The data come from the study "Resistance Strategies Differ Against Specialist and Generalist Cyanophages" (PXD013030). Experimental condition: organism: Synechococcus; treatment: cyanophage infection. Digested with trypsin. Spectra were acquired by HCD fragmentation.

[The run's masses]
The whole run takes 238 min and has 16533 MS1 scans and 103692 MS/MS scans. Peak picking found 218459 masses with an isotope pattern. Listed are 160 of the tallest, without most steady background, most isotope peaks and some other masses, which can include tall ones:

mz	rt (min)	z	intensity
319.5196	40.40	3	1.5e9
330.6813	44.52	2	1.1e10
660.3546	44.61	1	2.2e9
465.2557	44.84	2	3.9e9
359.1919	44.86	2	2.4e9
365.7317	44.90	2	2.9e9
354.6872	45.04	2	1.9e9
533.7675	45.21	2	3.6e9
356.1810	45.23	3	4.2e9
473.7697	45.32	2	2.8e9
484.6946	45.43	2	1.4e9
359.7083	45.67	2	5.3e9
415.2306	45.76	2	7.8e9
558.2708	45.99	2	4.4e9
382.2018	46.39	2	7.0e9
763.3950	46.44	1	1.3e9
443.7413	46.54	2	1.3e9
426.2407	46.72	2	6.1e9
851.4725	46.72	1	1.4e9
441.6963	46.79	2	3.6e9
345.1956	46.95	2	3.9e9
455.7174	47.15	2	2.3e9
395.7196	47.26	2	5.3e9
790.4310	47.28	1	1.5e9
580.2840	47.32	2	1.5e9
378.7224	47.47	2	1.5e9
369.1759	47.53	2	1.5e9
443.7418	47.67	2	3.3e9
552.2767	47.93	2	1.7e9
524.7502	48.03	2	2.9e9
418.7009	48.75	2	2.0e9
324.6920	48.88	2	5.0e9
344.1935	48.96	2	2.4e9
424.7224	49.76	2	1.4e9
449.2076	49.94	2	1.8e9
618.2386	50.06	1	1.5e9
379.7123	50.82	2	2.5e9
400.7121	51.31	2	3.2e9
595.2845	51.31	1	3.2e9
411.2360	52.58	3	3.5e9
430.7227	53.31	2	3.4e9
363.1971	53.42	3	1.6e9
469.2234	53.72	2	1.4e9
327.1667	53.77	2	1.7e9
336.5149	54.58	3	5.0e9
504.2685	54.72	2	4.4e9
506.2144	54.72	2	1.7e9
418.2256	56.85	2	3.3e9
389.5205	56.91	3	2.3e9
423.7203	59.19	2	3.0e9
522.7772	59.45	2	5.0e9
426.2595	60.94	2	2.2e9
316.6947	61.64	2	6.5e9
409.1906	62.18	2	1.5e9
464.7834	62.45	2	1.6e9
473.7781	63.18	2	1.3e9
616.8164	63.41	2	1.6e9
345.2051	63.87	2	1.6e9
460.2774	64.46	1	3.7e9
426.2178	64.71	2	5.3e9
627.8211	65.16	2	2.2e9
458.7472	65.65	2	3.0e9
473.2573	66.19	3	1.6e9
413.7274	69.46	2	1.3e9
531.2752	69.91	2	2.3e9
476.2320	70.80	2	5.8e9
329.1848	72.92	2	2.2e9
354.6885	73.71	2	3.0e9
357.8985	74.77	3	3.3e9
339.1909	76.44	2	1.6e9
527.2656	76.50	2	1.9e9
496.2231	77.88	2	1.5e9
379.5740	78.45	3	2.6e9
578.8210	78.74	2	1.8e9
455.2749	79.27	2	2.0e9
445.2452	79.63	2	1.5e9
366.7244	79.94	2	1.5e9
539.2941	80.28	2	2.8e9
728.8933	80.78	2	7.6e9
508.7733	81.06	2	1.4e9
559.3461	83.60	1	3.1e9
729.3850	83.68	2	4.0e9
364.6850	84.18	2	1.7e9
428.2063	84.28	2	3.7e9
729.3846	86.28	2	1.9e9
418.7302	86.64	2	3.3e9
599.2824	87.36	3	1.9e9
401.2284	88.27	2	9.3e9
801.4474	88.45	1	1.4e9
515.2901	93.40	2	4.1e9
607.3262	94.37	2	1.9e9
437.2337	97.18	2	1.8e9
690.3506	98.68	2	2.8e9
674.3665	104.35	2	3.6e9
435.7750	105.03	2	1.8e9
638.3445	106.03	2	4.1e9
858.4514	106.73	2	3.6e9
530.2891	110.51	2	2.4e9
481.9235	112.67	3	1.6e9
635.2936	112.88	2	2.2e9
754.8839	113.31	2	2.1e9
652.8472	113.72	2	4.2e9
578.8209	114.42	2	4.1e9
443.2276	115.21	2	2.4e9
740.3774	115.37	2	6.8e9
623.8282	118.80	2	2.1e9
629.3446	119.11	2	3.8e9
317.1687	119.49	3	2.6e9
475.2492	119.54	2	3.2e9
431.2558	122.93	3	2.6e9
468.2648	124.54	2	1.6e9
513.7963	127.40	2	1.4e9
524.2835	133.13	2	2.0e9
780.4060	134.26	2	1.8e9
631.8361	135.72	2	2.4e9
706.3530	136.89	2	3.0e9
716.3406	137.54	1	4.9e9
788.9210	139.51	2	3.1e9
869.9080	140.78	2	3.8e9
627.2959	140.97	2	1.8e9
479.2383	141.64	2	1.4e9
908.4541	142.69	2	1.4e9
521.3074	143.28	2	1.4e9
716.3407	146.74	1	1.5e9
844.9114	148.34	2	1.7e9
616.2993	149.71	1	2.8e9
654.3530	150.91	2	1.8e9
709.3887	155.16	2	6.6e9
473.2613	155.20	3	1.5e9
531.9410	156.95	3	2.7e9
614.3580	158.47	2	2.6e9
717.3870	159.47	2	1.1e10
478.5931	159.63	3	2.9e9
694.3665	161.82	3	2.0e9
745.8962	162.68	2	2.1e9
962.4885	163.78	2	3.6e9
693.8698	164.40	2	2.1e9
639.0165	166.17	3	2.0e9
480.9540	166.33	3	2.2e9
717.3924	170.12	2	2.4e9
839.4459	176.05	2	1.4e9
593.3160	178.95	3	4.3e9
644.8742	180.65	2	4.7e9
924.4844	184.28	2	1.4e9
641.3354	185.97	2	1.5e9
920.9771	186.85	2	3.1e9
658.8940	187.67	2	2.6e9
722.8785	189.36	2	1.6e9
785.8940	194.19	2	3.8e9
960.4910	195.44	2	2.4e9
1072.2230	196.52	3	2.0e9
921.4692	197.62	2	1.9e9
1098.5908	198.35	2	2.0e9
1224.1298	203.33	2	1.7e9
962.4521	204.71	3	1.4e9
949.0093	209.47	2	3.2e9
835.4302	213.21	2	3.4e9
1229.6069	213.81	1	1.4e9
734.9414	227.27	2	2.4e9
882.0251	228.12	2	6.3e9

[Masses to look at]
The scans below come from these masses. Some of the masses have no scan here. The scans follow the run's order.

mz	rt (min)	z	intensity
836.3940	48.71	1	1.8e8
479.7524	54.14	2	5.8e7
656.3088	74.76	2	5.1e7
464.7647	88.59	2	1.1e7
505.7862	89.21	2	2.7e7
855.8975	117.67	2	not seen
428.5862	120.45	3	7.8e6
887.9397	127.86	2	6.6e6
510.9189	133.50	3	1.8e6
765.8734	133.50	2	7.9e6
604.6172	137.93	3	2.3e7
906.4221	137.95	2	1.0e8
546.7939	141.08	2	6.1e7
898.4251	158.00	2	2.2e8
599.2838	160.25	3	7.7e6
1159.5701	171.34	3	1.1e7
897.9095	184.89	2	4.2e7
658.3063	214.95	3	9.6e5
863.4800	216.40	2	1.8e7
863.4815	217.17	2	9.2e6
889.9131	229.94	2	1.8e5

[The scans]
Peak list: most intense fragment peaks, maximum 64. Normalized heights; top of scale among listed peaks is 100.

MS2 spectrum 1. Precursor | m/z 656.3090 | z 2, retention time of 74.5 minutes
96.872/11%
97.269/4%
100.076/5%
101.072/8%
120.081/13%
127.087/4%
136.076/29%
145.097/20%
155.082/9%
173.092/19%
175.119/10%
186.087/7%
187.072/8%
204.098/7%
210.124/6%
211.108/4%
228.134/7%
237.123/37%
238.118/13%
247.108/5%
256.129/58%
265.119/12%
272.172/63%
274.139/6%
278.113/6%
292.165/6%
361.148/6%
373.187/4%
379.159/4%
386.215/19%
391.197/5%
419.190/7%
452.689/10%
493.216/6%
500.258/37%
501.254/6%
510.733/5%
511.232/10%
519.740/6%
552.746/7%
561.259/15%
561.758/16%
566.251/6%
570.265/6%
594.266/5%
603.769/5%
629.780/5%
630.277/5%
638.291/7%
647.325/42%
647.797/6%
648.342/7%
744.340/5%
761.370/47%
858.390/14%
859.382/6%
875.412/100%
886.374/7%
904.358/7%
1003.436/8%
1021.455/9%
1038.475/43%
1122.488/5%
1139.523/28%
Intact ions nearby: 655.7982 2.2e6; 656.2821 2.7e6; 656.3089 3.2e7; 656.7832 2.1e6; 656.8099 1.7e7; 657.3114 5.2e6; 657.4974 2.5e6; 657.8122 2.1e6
Fragment annotation: y1 at 175.119; y2 at 272.172; y3 at 386.215; y4 at 500.258; y5 at 647.325; y6 at 761.370; y7 at 875.412; y8 at 1038.475; y8^2 at 519.740; y9 at 1139.523; y9^2 at 570.265; b2 at 173.092; b3 at 274.139; y6-NH3 at 744.340; y7-NH3 at 858.390; y8-NH3 at 1021.455; y8-NH3^2 at 511.232; y9-NH3 at 1122.488; y9-H2O^2 at 561.259; b2-H2O at 155.082; b3-H2O at 256.129; b4-H2O at 419.190; a2 at 145.097; prec-NH3^2 at 647.797; int TY-CO at 237.123; int TY-H2O at 247.108; int TY at 265.119; int YN at 278.113; int TYN-H2O at 361.148; int TYN at 379.159; imm(F) at 120.081; imm(Y) at 136.076; y9-H2O^2+i at 561.758
ID: ATTYNNFNNPR
Confidence: 99%

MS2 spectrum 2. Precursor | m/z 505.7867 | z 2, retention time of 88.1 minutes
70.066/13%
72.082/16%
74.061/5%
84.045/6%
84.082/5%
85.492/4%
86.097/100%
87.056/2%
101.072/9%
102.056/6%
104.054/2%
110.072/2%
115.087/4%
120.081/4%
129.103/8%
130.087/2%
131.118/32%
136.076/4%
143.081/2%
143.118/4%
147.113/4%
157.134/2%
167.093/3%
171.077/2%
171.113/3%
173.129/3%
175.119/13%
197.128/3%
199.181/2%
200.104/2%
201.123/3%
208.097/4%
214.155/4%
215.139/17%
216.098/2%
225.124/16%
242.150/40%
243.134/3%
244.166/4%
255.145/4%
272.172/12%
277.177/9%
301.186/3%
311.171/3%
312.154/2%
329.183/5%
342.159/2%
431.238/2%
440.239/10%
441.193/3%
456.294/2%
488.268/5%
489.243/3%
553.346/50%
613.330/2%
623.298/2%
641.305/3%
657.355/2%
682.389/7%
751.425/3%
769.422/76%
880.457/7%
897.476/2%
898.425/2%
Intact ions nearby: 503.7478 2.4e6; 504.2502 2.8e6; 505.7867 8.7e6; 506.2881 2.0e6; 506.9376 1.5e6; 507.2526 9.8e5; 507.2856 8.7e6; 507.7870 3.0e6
Fragment annotation: y1 at 175.119; y2 at 272.172; y4 at 456.294; y5 at 553.346; y5^2 at 277.177; y6 at 682.389; y7 at 769.422; y8 at 897.476; b2 at 242.150; b3 at 329.183; y2-NH3 at 255.145; y8-NH3 at 880.457; y8-H2O^2 at 440.239; b2-NH3 at 225.124; b3-H2O at 311.171; b3-NH3 at 312.154; a2 at 214.155; a3 at 301.186; int QS at 216.098; imm(P) at 70.066; imm(E-H2O) at 84.045; imm(L/I) at 86.097; imm(Q) at 101.072; imm(E) at 102.056
ID: LQSEPALPR
Confidence: 99%

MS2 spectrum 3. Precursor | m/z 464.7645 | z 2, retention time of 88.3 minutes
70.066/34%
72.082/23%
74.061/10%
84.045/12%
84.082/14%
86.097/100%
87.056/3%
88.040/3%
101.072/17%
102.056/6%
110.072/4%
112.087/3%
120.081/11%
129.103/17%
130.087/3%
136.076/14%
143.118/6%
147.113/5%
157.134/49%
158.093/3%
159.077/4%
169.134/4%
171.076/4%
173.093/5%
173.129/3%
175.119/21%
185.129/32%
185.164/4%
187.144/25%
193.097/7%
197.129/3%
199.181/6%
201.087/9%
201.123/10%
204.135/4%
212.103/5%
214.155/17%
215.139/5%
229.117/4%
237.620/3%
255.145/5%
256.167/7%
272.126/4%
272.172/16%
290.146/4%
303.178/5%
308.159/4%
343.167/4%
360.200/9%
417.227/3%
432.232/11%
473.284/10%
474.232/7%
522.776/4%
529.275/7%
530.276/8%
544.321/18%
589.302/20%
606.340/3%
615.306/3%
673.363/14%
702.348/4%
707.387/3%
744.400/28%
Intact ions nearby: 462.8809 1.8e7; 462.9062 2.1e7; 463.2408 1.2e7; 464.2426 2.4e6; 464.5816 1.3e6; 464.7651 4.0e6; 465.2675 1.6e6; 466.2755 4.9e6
Fragment annotation: y1 at 175.119; y3 at 360.200; y4 at 473.284; y5 at 544.321; y6 at 673.363; y7 at 744.400; b2 at 185.129; b3 at 256.167; y1-NH3 at 158.093; a2 at 157.134; int AE-CO at 173.093; int AE at 201.087; int AEA at 272.126; imm(E-H2O) at 84.045; imm(L/I) at 86.097; imm(N) at 87.056; imm(E) at 102.056; imm(R-NH3) at 112.087
ID: ALAEALANR
Confidence: 99%

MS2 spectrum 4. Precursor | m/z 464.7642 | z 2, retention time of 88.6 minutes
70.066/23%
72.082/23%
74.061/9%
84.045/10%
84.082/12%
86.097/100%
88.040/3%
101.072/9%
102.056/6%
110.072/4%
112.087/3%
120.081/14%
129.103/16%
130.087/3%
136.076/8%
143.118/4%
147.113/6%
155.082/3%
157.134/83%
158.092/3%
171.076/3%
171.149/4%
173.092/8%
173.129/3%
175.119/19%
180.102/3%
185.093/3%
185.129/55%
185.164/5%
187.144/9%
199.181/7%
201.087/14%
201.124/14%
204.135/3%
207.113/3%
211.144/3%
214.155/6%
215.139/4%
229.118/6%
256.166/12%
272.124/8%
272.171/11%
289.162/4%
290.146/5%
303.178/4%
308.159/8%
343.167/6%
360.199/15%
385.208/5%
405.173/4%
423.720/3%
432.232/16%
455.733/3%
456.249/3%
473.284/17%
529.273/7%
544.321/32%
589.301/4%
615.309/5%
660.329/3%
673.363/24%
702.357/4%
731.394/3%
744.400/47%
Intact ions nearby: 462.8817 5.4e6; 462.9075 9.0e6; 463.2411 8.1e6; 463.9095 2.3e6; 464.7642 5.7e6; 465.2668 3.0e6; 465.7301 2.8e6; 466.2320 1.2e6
Same precursor as scan 3 and at about the same time. Recurring here: scan 3's b2, b3, y1, y3, y4, y5, y6 and y7.
Fragment annotation: y1 at 175.119; y2 at 289.162; y3 at 360.199; y4 at 473.284; y5 at 544.321; y6 at 673.363; y7 at 744.400; b2 at 185.129; b3 at 256.166; b4 at 385.208; b5 at 456.249; y1-NH3 at 158.092; a2 at 157.134; int AE-CO at 173.092; int AE at 201.087; int AEA at 272.124; imm(E-H2O) at 84.045; imm(L/I) at 86.097; imm(E) at 102.056; imm(R-NH3) at 112.087
ID: ALAEALANR
Confidence: 99%

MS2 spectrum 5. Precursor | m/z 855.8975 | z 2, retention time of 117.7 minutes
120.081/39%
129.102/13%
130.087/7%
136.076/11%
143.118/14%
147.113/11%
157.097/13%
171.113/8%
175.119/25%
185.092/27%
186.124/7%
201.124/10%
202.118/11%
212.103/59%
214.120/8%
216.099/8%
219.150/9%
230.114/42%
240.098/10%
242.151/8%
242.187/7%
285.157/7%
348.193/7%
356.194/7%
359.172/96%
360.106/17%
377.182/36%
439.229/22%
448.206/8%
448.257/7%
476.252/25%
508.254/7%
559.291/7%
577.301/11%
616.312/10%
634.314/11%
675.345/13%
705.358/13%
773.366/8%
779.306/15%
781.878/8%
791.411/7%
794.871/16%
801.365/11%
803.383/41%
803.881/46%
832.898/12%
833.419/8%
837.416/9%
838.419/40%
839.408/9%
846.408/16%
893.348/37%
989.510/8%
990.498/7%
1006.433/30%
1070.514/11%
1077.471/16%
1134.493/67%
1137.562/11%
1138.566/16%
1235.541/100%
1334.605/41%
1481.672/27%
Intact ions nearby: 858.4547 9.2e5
Fragment annotation: y1 at 147.113; y4 at 448.206; y7 at 779.306; y8 at 893.348; y9 at 1006.433; y10 at 1077.471; y11 at 1134.493; y12 at 1235.541; y13 at 1334.605; y14 at 1481.672; b2 at 230.114; b3 at 377.182; b4 at 476.252; b5 at 577.301; b6 at 634.314; b7 at 705.358; y1-H2O at 129.102; y1-NH3 at 130.087; b2-H2O at 212.103; b3-H2O at 359.172; b5-H2O at 559.291; b6-H2O at 616.312; a2 at 202.118; a4 at 448.257; int VT at 201.124; int GAI at 242.151; int TFV at 348.193; int GAIN at 356.194; int EDD at 360.106; imm(F) at 120.081
ID: [Carbamidomethyl]-ATFVTGAINSEDDADK
Confidence: 70%

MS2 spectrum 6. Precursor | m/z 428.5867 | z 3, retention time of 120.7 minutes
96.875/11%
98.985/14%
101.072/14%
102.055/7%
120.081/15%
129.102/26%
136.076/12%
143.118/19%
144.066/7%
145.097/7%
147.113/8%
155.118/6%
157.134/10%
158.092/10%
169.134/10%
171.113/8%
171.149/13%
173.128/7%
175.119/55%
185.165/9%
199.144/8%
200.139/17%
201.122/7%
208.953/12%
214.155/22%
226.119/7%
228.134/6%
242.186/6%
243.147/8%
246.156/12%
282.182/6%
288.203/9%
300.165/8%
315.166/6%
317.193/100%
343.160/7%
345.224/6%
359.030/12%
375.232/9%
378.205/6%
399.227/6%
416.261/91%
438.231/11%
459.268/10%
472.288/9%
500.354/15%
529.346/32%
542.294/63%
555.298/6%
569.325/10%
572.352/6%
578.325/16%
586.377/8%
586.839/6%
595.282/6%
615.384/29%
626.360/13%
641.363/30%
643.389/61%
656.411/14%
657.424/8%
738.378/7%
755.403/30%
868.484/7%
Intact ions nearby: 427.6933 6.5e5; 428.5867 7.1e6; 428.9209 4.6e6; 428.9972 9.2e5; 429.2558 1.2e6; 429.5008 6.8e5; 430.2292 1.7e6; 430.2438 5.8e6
Fragment annotation: y1 at 175.119; y2 at 246.156; y3 at 317.193; y4 at 416.261; y5 at 529.346; y6 at 643.389; b2 at 243.147; b5 at 542.294; b6 at 641.363; b7 at 755.403; b7^2 at 378.205; b8 at 868.484; y1-NH3 at 158.092; y3-NH3 at 300.165; y6-NH3 at 626.360; b2-NH3 at 226.119; b7-NH3 at 738.378; int VA-CO at 143.118; int VA at 171.113; int KA at 200.139; int NL at 228.134; int KAD at 315.166; int ADLV at 399.227
ID: NKADLVNLVAAR
Confidence: 95%

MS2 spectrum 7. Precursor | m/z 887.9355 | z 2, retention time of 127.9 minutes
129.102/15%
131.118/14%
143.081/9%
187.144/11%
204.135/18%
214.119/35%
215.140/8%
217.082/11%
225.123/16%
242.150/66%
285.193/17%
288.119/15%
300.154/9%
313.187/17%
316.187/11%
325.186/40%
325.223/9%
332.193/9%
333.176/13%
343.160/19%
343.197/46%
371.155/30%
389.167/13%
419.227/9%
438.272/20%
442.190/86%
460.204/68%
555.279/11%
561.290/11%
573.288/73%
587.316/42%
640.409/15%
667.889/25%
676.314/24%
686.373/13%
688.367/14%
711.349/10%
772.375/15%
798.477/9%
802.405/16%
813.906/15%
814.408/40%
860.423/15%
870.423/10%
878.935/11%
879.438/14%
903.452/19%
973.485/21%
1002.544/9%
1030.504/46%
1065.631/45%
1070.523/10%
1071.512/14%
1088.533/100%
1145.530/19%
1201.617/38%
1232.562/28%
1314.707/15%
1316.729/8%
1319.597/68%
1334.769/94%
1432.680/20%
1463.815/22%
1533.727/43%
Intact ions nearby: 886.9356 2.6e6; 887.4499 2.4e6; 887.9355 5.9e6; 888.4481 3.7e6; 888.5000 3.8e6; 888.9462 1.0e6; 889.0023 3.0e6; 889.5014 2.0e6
Fragment annotation: y2 at 204.135; y3 at 333.176; y5 at 561.290; y6 at 676.314; y9 at 973.485; y10 at 1030.504; y11 at 1145.530; y12 at 1232.562; y13 at 1319.597; y14 at 1432.680; y15 at 1533.727; b2 at 242.150; b3 at 343.197; y1-H2O at 129.102; b2-NH3 at 225.123; b3-H2O at 325.186; b4-H2O at 438.272; prec-H2O^2 at 878.935; int IEG at 300.154; int DGPT at 371.155; prec-H2O^2+i at 879.438
ID: IQTISSDGPTVDDIEGK
Confidence: 90%

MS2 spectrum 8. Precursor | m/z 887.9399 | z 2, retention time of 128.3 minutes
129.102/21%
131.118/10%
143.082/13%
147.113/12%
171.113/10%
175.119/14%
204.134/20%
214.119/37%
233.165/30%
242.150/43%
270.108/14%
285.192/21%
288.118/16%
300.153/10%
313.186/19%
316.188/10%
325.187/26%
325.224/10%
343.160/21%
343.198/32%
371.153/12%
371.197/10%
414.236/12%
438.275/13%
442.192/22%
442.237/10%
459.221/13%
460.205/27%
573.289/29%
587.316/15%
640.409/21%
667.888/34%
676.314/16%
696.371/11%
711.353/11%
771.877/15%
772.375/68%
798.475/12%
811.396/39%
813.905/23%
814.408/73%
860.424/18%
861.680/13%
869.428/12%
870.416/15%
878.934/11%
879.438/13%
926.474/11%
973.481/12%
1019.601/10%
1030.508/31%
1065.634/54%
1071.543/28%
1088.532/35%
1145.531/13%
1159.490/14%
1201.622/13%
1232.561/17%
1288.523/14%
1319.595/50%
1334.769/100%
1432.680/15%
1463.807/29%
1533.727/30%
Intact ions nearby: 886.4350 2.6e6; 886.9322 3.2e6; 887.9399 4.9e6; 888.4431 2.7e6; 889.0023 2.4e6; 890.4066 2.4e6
The same precursor as scan 7 and at about the same time. The peaks in common include scan 7's y6, y9, y10, y11, y12, y13, y14 and y15.
Fragment annotation: y1 at 147.113; y2 at 204.134; y6 at 676.314; y9 at 973.481; y10 at 1030.508; y11 at 1145.531; y12 at 1232.561; y13 at 1319.595; y14 at 1432.680; y15 at 1533.727; b2 at 242.150; b3 at 343.198; y1-H2O at 129.102; b3-H2O at 325.187; b4-H2O at 438.275; prec-H2O^2 at 878.934; int DGP at 270.108; int IEG at 300.153; int DGPT at 371.153; prec-H2O^2+i at 879.438
ID: IQTISSDGPTVDDIEGK
Confidence: 99%

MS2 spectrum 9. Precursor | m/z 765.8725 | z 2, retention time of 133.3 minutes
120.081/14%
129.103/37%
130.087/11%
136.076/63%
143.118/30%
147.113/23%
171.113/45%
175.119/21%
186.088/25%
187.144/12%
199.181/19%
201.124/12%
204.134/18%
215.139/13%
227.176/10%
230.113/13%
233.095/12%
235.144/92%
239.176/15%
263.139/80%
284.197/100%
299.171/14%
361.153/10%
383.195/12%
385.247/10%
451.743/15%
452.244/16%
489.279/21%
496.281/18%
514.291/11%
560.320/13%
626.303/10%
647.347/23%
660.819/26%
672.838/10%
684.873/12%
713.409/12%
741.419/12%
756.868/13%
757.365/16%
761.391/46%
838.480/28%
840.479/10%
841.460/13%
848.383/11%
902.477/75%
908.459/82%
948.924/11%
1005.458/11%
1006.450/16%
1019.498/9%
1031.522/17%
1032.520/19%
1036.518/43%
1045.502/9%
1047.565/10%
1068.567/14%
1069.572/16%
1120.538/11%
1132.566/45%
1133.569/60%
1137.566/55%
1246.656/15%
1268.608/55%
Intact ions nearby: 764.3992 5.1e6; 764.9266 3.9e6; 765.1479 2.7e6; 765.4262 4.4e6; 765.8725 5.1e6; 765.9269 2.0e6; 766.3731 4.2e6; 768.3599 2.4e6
Fragment annotation: y1 at 175.119; y4 at 489.279; y5 at 560.320; y6 at 647.347; y7 at 761.391; y8 at 908.459; y9 at 1036.518; y10 at 1137.566; y11 at 1268.608; b2 at 263.139; y9-NH3 at 1019.498; y10-NH3 at 1120.538; a2 at 235.144; prec-H2O^2 at 756.868; prec-NH3^2 at 757.365; int SL at 201.124; int TQ at 230.113; int MT at 233.095; int MTQ at 361.153; imm(F) at 120.081; imm(Y) at 136.076
ID: YVMTQFNSASLNR
Confidence: 99%

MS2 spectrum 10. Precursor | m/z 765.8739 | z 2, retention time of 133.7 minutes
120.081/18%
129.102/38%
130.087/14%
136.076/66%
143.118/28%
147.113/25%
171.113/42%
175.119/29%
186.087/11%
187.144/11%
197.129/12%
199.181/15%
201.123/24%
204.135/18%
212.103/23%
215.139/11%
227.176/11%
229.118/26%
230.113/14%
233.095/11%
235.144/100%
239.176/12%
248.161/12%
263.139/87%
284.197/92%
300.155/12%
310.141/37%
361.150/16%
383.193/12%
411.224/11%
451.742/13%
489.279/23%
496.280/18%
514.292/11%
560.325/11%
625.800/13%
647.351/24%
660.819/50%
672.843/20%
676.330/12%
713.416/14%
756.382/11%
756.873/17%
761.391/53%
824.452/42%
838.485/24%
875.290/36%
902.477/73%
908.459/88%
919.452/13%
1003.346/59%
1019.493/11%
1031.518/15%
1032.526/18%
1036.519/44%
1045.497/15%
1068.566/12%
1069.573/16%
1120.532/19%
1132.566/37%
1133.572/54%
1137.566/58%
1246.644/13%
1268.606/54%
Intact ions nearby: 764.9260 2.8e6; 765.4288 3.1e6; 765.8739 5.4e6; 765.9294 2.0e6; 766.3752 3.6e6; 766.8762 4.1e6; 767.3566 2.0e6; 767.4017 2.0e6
Same precursor as scan 9 and at about the same time. Recurring here: that scan's y1, y4, y6, y7, y8, y9, y10 and y11.
Fragment annotation: y1 at 175.119; y4 at 489.279; y6 at 647.351; y7 at 761.391; y8 at 908.459; y9 at 1036.519; y10 at 1137.566; y11 at 1268.606; b2 at 263.139; y9-NH3 at 1019.493; y10-NH3 at 1120.532; y11-H2O^2 at 625.800; a2 at 235.144; prec-H2O^2 at 756.873; imm(F) at 120.081; imm(Y) at 136.076
ID: YVMTQFNSASLNR
Confidence: 99%

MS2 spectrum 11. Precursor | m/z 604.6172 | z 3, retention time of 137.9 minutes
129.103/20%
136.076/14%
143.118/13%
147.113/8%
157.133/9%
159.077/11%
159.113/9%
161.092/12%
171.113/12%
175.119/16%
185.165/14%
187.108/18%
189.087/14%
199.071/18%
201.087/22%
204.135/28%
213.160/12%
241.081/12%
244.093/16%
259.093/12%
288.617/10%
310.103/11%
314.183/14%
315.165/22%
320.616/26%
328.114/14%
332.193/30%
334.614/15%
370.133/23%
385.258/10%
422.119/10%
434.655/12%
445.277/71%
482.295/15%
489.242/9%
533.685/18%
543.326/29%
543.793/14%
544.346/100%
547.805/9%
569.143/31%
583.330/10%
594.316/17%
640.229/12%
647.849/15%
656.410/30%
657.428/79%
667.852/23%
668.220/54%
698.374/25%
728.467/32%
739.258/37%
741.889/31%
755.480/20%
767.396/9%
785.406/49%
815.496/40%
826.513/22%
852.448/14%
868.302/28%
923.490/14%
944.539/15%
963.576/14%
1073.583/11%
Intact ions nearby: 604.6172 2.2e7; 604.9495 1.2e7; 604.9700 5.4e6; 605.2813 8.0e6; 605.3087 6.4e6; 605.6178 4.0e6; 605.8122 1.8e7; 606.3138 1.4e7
Fragment annotation: y1 at 147.113; y2 at 204.135; y3 at 332.193; y4 at 445.277; y5 at 544.346; y6 at 657.428; y7 at 728.467; y8 at 815.496; y9 at 944.539; y10 at 1073.583; b3 at 422.119; b5 at 668.220; b6 at 739.258; b7 at 868.302; y1-H2O at 129.103; y2-NH3 at 187.108; y3-H2O at 314.183; y3-NH3 at 315.165; a5 at 640.229; int VA-CO at 143.118; int SA at 159.077; int VA at 171.113; int IV-CO at 185.165; int AE at 201.087; int IV at 213.160; int EE-H2O at 241.081; int EE at 259.093
ID: C[Carbamidomethyl]TC[Carbamidomethyl]M[Oxidation]VAEESAIVLQGK
Confidence: 99%

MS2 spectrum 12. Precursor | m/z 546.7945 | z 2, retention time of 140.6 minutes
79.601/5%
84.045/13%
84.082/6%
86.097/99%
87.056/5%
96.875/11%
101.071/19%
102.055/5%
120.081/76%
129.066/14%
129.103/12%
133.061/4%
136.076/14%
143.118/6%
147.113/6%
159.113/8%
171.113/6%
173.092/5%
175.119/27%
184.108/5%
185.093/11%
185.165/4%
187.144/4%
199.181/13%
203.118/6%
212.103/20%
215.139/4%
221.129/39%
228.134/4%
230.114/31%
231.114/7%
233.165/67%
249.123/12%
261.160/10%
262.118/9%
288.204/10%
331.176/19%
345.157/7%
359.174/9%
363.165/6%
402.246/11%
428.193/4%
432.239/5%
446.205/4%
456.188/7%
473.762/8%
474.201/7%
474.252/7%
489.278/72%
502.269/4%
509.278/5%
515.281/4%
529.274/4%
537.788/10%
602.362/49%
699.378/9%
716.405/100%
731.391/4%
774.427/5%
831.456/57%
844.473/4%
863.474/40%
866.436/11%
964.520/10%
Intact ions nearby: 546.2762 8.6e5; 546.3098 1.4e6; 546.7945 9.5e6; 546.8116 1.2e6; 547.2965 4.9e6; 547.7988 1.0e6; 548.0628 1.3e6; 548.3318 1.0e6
Fragment annotation: y1 at 175.119; y2 at 288.204; y3 at 402.246; y4 at 489.278; y5 at 602.362; y6 at 716.405; y7 at 863.474; y7^2 at 432.239; y8 at 964.520; b2 at 129.066; b3 at 230.114; y6-NH3 at 699.378; y8-H2O^2 at 473.762; y8-NH3^2 at 474.252; y9-H2O^2 at 509.278; b3-H2O at 212.103; b4-H2O at 359.174; b5-NH3 at 474.201; a2 at 101.071; prec-H2O^2 at 537.788; int AT at 173.092; int TF-CO at 221.129; int NL at 228.134; int TF-H2O at 231.114; int TF at 249.123; int FN at 262.118; int TFN-H2O at 345.157; int TFN at 363.165; imm(L/I) at 86.097; imm(N) at 87.056; imm(F) at 120.081
ID: GATFNLSNLR
Confidence: 99%

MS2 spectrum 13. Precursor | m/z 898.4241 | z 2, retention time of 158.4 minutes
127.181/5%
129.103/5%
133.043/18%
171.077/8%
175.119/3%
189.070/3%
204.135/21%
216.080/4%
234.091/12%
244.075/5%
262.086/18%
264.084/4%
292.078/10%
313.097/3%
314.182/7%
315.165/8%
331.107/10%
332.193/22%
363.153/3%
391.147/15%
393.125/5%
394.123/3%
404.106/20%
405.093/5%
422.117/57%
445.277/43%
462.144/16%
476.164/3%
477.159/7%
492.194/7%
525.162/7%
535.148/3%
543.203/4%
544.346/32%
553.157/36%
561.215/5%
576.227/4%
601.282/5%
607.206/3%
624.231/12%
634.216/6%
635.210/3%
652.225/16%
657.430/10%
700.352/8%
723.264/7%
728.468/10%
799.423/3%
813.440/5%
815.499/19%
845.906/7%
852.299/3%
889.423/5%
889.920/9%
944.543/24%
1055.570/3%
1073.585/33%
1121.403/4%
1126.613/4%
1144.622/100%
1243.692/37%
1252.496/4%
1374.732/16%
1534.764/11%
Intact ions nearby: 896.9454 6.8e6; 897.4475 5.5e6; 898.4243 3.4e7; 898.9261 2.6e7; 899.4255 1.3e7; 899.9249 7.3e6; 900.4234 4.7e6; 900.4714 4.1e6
Against scan 11, the neutral mass is about 16.00 Da lighter. Recurring here: that scan's y3, y4, y5, y6, y7, y8, y9 and y10. Shifted by that mass: scan 11's b5 to 652.225, b6 to 723.264, b7 to 852.299.
Fragment annotation: y2 at 204.135; y3 at 332.193; y4 at 445.277; y5 at 544.346; y6 at 657.430; y7 at 728.468; y8 at 815.499; y9 at 944.543; y10 at 1073.585; y11 at 1144.622; y12 at 1243.692; y13 at 1374.732; y14 at 1534.764; b2 at 262.086; b3 at 422.117; b4 at 553.157; b5 at 652.225; b6 at 723.264; b7 at 852.299; b11 at 1252.496; y1-H2O at 129.103; y3-H2O at 314.182; y3-NH3 at 315.165; y10-H2O at 1055.570; y11-H2O at 1126.613; b2-H2O at 244.075; b3-H2O at 404.106; b4-H2O at 535.148; b5-H2O at 634.216; b10-H2O at 1121.403; a1 at 133.043; a2 at 234.091; a3 at 394.123; a4 at 525.162; a5 at 624.231; prec-H2O^2 at 889.423; int C[Carbamidomethyl]M-CO at 264.084; int C[Carbamidomethyl]M at 292.078; int C[Carbamidomethyl]MV at 391.147; int TC[Carbamidomethyl]M at 393.125; int TC[Carbamidomethyl]MV at 492.194; prec-H2O^2+i at 889.920
ID: C[Carbamidomethyl]TC[Carbamidomethyl]MVAEESAIVLQGK
Confidence: 99%

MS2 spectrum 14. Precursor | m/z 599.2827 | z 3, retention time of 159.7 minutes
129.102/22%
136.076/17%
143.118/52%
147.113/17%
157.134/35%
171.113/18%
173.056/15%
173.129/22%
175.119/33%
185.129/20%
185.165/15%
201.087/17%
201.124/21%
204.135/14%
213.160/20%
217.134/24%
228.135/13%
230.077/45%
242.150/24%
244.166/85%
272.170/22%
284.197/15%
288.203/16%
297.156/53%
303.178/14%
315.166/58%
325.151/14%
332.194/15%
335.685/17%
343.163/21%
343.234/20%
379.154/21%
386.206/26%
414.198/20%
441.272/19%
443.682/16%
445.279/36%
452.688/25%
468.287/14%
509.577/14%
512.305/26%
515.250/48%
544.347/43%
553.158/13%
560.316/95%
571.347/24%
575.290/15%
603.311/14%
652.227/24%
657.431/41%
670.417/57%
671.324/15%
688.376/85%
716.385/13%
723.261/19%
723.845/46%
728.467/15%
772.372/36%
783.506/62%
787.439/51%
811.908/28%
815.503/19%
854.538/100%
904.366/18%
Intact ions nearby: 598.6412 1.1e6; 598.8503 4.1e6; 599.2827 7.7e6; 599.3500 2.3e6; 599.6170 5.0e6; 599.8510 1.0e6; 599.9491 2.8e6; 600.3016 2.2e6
Same neutral mass as scan 13, at another charge. Shared peaks include scan 13's b6, y2, y3, y4, y5, y6, y7 and y8.
Fragment annotation: y1 at 147.113; y2 at 204.135; y3 at 332.194; y4 at 445.279; y5 at 544.347; y6 at 657.431; y7 at 728.467; y8 at 815.503; b4 at 553.158; b5 at 652.227; b6 at 723.261; y1-H2O at 129.102; y3-NH3 at 315.166
ID: C[Carbamidomethyl]TC[Carbamidomethyl]MVAEESAIVLQGK
Confidence: 99%
Likely interfering peptide: GDGLALVEVVPK (2+), giving b2 at 173.056; b3 at 230.077; y2 at 244.166; b4 at 343.163; y3 at 343.234; b5 at 414.198; y5 at 571.347; y6 at 670.417; y8 at 854.538

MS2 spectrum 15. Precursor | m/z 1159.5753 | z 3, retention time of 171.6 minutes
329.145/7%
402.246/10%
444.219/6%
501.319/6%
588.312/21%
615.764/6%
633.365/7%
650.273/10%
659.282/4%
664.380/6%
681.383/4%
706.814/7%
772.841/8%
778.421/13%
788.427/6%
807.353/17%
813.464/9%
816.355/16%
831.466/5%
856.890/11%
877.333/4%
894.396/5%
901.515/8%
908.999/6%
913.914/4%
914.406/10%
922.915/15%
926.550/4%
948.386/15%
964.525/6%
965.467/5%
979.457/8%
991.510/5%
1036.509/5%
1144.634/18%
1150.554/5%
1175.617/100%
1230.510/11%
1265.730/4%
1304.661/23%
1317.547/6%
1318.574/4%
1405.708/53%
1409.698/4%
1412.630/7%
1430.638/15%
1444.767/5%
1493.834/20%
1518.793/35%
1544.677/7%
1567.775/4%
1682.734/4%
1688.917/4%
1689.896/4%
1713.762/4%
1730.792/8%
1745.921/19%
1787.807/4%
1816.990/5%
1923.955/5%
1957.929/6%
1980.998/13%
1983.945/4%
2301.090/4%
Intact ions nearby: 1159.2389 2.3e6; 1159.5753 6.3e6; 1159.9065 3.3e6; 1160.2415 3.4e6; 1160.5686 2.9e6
Fragment annotation: no assignments
ID: unknown

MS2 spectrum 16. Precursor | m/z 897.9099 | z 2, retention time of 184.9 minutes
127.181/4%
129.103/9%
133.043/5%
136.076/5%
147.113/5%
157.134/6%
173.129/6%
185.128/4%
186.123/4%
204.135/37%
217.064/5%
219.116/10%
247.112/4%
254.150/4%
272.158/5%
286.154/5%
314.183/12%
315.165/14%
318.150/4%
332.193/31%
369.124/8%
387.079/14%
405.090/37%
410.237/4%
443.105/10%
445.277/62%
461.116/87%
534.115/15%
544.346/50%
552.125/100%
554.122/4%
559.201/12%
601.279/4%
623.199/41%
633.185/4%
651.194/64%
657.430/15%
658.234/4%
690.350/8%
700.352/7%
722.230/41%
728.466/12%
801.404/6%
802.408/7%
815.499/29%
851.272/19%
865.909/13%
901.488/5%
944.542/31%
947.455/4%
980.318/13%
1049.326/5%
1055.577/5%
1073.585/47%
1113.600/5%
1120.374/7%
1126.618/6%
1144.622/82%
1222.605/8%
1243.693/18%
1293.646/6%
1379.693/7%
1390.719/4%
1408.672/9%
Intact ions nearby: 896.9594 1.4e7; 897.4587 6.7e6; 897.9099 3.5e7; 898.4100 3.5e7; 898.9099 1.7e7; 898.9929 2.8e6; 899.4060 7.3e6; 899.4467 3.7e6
Against scan 11, this peptide measures about 17.02 Da lighter. Recurring here: that scan's y3, y4, y5, y6, y7, y8, y9 and y10. Shifted by that mass: scan 11's b3 to 405.090, b5 to 651.194, b6 to 722.230, b7 to 851.272.
Fragment annotation: y1 at 147.113; y2 at 204.135; y3 at 332.193; y4 at 445.277; y5 at 544.346; y6 at 657.430; y7 at 728.466; y8 at 815.499; y9 at 944.542; y10 at 1073.585; y11 at 1144.622; y12 at 1243.693; y13 at 1390.719; b3 at 405.090; b4 at 552.125; b5 at 651.194; b6 at 722.230; b7 at 851.272; b8 at 980.318; y1-H2O at 129.103; y2-H2O at 186.123; y3-H2O at 314.183; y3-NH3 at 315.165; y10-H2O at 1055.577; y11-H2O at 1126.618; b3-H2O at 387.079; b4-H2O at 534.115; b5-H2O at 633.185; b6-CH4SO at 658.234; b10-H2O at 1120.374; a2 at 217.064; a5 at 623.199; prec-CH4SO^2 at 865.909; int AI-CO at 157.134; int AI at 185.128; int M[Oxidation]V-CO at 219.116; int M[Oxidation]V at 247.112; int SAI-H2O at 254.150; int SAI at 272.158; int M[Oxidation]VA at 318.150; imm(C(cam)) at 133.043
ID: C[Pyro-carbamidomethyl]TC[Carbamidomethyl]M[Oxidation]VAEESAIVLQGK
Confidence: 75%

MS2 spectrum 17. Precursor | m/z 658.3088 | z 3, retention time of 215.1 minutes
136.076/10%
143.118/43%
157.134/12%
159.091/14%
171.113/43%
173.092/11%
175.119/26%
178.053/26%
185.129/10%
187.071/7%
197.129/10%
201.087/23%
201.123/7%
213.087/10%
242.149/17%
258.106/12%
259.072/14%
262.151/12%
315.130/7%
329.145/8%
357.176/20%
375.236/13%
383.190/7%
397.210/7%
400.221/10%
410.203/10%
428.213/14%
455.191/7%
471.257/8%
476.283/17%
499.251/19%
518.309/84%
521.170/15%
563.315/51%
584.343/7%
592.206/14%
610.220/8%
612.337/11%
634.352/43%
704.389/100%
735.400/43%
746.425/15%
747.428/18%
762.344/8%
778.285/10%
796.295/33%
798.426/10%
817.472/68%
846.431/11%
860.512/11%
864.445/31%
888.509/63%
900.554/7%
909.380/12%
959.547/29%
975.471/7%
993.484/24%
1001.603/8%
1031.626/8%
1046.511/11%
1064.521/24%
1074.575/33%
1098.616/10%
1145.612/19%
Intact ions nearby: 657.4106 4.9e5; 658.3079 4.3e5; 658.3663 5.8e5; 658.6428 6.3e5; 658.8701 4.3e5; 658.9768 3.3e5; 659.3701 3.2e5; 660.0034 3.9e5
Fragment annotation: y1 at 175.119; y2 at 262.151; y3 at 375.236; y4 at 476.283; y5 at 563.315; y6 at 634.352; y7 at 735.400; y8 at 864.445; y9 at 993.484; y10 at 1064.521; b5 at 610.220; b6 at 796.295; b7 at 909.380; y8-H2O at 846.431; y9-H2O at 975.471; y10-H2O at 1046.511; b2-CH4SO at 213.087; b2-H2O at 259.072; b4-H2O at 521.170; b5-H2O at 592.206; b6-H2O at 778.285; imm(W) at 159.091
ID: EM[Oxidation]FDAWIAEETASTLSR
Confidence: 90%

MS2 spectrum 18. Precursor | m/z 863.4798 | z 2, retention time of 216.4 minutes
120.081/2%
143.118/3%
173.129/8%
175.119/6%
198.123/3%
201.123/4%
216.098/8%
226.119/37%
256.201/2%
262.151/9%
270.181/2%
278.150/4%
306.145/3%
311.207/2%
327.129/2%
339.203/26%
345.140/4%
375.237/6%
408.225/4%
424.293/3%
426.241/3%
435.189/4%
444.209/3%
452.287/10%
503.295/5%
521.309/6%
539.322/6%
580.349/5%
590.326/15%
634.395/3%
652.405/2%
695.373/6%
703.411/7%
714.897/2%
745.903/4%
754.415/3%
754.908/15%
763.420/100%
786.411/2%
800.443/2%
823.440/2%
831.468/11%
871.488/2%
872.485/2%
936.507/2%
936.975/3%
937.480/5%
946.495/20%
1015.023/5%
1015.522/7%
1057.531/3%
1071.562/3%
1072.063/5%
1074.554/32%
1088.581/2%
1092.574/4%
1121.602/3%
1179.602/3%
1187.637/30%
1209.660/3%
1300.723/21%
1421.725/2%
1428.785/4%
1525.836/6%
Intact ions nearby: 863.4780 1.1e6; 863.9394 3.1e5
Fragment annotation: y1 at 175.119; y2 at 262.151; y3 at 375.237; y4 at 503.295; y5 at 590.326; y6 at 703.411; y7 at 831.468; y8 at 946.495; y9 at 1074.554; y10 at 1187.637; y11 at 1300.723; y12 at 1428.785; y12^2 at 714.897; y13 at 1525.836; y13^2 at 763.420; b2 at 201.123; b5 at 539.322; b6 at 652.405; y9-NH3 at 1057.531; y13-H2O^2 at 754.415; y13-NH3^2 at 754.908; b4-H2O at 408.225; b5-H2O at 521.309; b6-H2O at 634.395; a2 at 173.129; a3 at 270.181; int PQ-CO at 198.123; int SQ at 216.098; int PQ at 226.119; int LPQ at 339.203; int DQLS at 444.209; int LPQL at 452.287; int PQLLQ at 580.349; int PQLLQD at 695.373
ID: SLPQLLQDQLSQLSR
Confidence: 99%

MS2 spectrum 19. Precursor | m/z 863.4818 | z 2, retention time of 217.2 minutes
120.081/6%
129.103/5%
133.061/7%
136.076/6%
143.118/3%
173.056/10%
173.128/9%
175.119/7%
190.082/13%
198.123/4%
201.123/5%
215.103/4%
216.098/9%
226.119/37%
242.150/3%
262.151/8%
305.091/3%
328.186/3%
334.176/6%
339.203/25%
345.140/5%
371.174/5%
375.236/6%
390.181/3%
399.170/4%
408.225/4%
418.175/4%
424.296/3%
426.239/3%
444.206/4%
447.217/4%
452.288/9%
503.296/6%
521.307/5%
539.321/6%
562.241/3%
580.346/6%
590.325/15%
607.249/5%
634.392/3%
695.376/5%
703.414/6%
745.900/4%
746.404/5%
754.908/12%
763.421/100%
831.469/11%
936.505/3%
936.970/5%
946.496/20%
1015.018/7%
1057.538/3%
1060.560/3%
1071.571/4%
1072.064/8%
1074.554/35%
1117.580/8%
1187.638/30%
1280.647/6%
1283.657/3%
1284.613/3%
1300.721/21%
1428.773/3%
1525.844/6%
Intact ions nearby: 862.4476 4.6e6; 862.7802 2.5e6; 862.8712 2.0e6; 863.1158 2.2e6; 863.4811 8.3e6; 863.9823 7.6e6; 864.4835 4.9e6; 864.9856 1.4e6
Same precursor as scan 18. Recurring here: that scan's y7, y8, y9, y10, y11, y12, y13 and y13^2.
Fragment annotation: y1 at 175.119; y2 at 262.151; y3 at 375.236; y4 at 503.296; y5 at 590.325; y6 at 703.414; y7 at 831.469; y8 at 946.496; y9 at 1074.554; y10 at 1187.638; y11 at 1300.721; y12 at 1428.773; y13 at 1525.844; y13^2 at 763.421; b2 at 201.123; b4 at 426.239; b5 at 539.321; y9-NH3 at 1057.538; y13-NH3^2 at 754.908; b4-H2O at 408.225; b5-H2O at 521.307; b6-H2O at 634.392; a2 at 173.128; int PQ-CO at 198.123; int SQ at 216.098; int PQ at 226.119; int QL at 242.150; int LPQ at 339.203; int DQLS at 444.206; int LPQL at 452.288; int PQLLQ at 580.346; int PQLLQD at 695.376
ID: SLPQLLQDQLSQLSR
Confidence: 99%

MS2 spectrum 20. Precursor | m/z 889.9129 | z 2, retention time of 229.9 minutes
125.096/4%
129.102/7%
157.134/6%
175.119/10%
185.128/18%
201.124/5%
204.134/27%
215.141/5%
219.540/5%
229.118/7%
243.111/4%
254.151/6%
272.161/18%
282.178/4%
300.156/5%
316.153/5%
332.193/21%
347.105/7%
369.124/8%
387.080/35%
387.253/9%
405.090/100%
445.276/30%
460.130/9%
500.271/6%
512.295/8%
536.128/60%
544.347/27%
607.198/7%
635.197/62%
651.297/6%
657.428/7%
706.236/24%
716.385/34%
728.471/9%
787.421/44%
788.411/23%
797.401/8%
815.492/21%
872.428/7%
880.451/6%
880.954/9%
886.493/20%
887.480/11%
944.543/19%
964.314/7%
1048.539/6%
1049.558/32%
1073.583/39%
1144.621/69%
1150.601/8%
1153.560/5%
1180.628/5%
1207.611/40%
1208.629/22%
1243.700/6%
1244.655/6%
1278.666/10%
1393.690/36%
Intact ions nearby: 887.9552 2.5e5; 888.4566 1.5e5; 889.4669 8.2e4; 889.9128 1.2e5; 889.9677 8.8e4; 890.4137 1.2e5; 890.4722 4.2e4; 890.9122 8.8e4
Against scan 14, the neutral mass is about 17.02 Da lighter. Recurring here: scan 14's y2, y3, y4, y5, y6, y7 and y8. Shifted by that mass: scan 14's b5 to 635.197, b6 to 706.236.
Fragment annotation: y2 at 204.134; y3 at 332.193; y4 at 445.276; y5 at 544.347; y6 at 657.428; y7 at 728.471; y8 at 815.492; y9 at 944.543; y10 at 1073.583; y11 at 1144.621; y12 at 1243.700; b3 at 405.090; b4 at 536.128; b5 at 635.197; b6 at 706.236; b8 at 964.314; y1-H2O at 129.102; b3-H2O at 387.080; int AI-CO at 157.134; int AI at 185.128; int SAI-H2O at 254.151; int SAI at 272.161; int VAE at 300.156
ID: C[Pyro-carbamidomethyl]TC[Carbamidomethyl]MVAEESAIVLQGK
Confidence: 75%

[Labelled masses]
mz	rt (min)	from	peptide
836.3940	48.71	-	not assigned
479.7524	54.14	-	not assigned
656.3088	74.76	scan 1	ATTYNNFNNPR
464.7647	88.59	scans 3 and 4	ALAEALANR
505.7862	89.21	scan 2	LQSEPALPR
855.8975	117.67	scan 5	[Carbamidomethyl]-ATFVTGAINSEDDADK (uncertain)
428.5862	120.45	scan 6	NKADLVNLVAAR
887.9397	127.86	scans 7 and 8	IQTISSDGPTVDDIEGK
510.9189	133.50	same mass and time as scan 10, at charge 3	YVMTQFNSASLNR
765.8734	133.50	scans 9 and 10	YVMTQFNSASLNR
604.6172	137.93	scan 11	C[Carbamidomethyl]TC[Carbamidomethyl]M[Oxidation]VAEESAIVLQGK
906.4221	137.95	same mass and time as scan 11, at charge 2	C[Carbamidomethyl]TC[Carbamidomethyl]M[Oxidation]VAEESAIVLQGK
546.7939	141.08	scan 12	GATFNLSNLR
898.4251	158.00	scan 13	C[Carbamidomethyl]TC[Carbamidomethyl]MVAEESAIVLQGK
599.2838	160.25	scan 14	C[Carbamidomethyl]TC[Carbamidomethyl]MVAEESAIVLQGK
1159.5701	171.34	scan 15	not assigned
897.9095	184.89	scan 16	C[Pyro-carbamidomethyl]TC[Carbamidomethyl]M[Oxidation]VAEESAIVLQGK (uncertain)
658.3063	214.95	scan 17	EM[Oxidation]FDAWIAEETASTLSR
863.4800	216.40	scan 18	SLPQLLQDQLSQLSR
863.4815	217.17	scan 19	SLPQLLQDQLSQLSR
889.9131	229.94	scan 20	C[Pyro-carbamidomethyl]TC[Carbamidomethyl]MVAEESAIVLQGK (uncertain)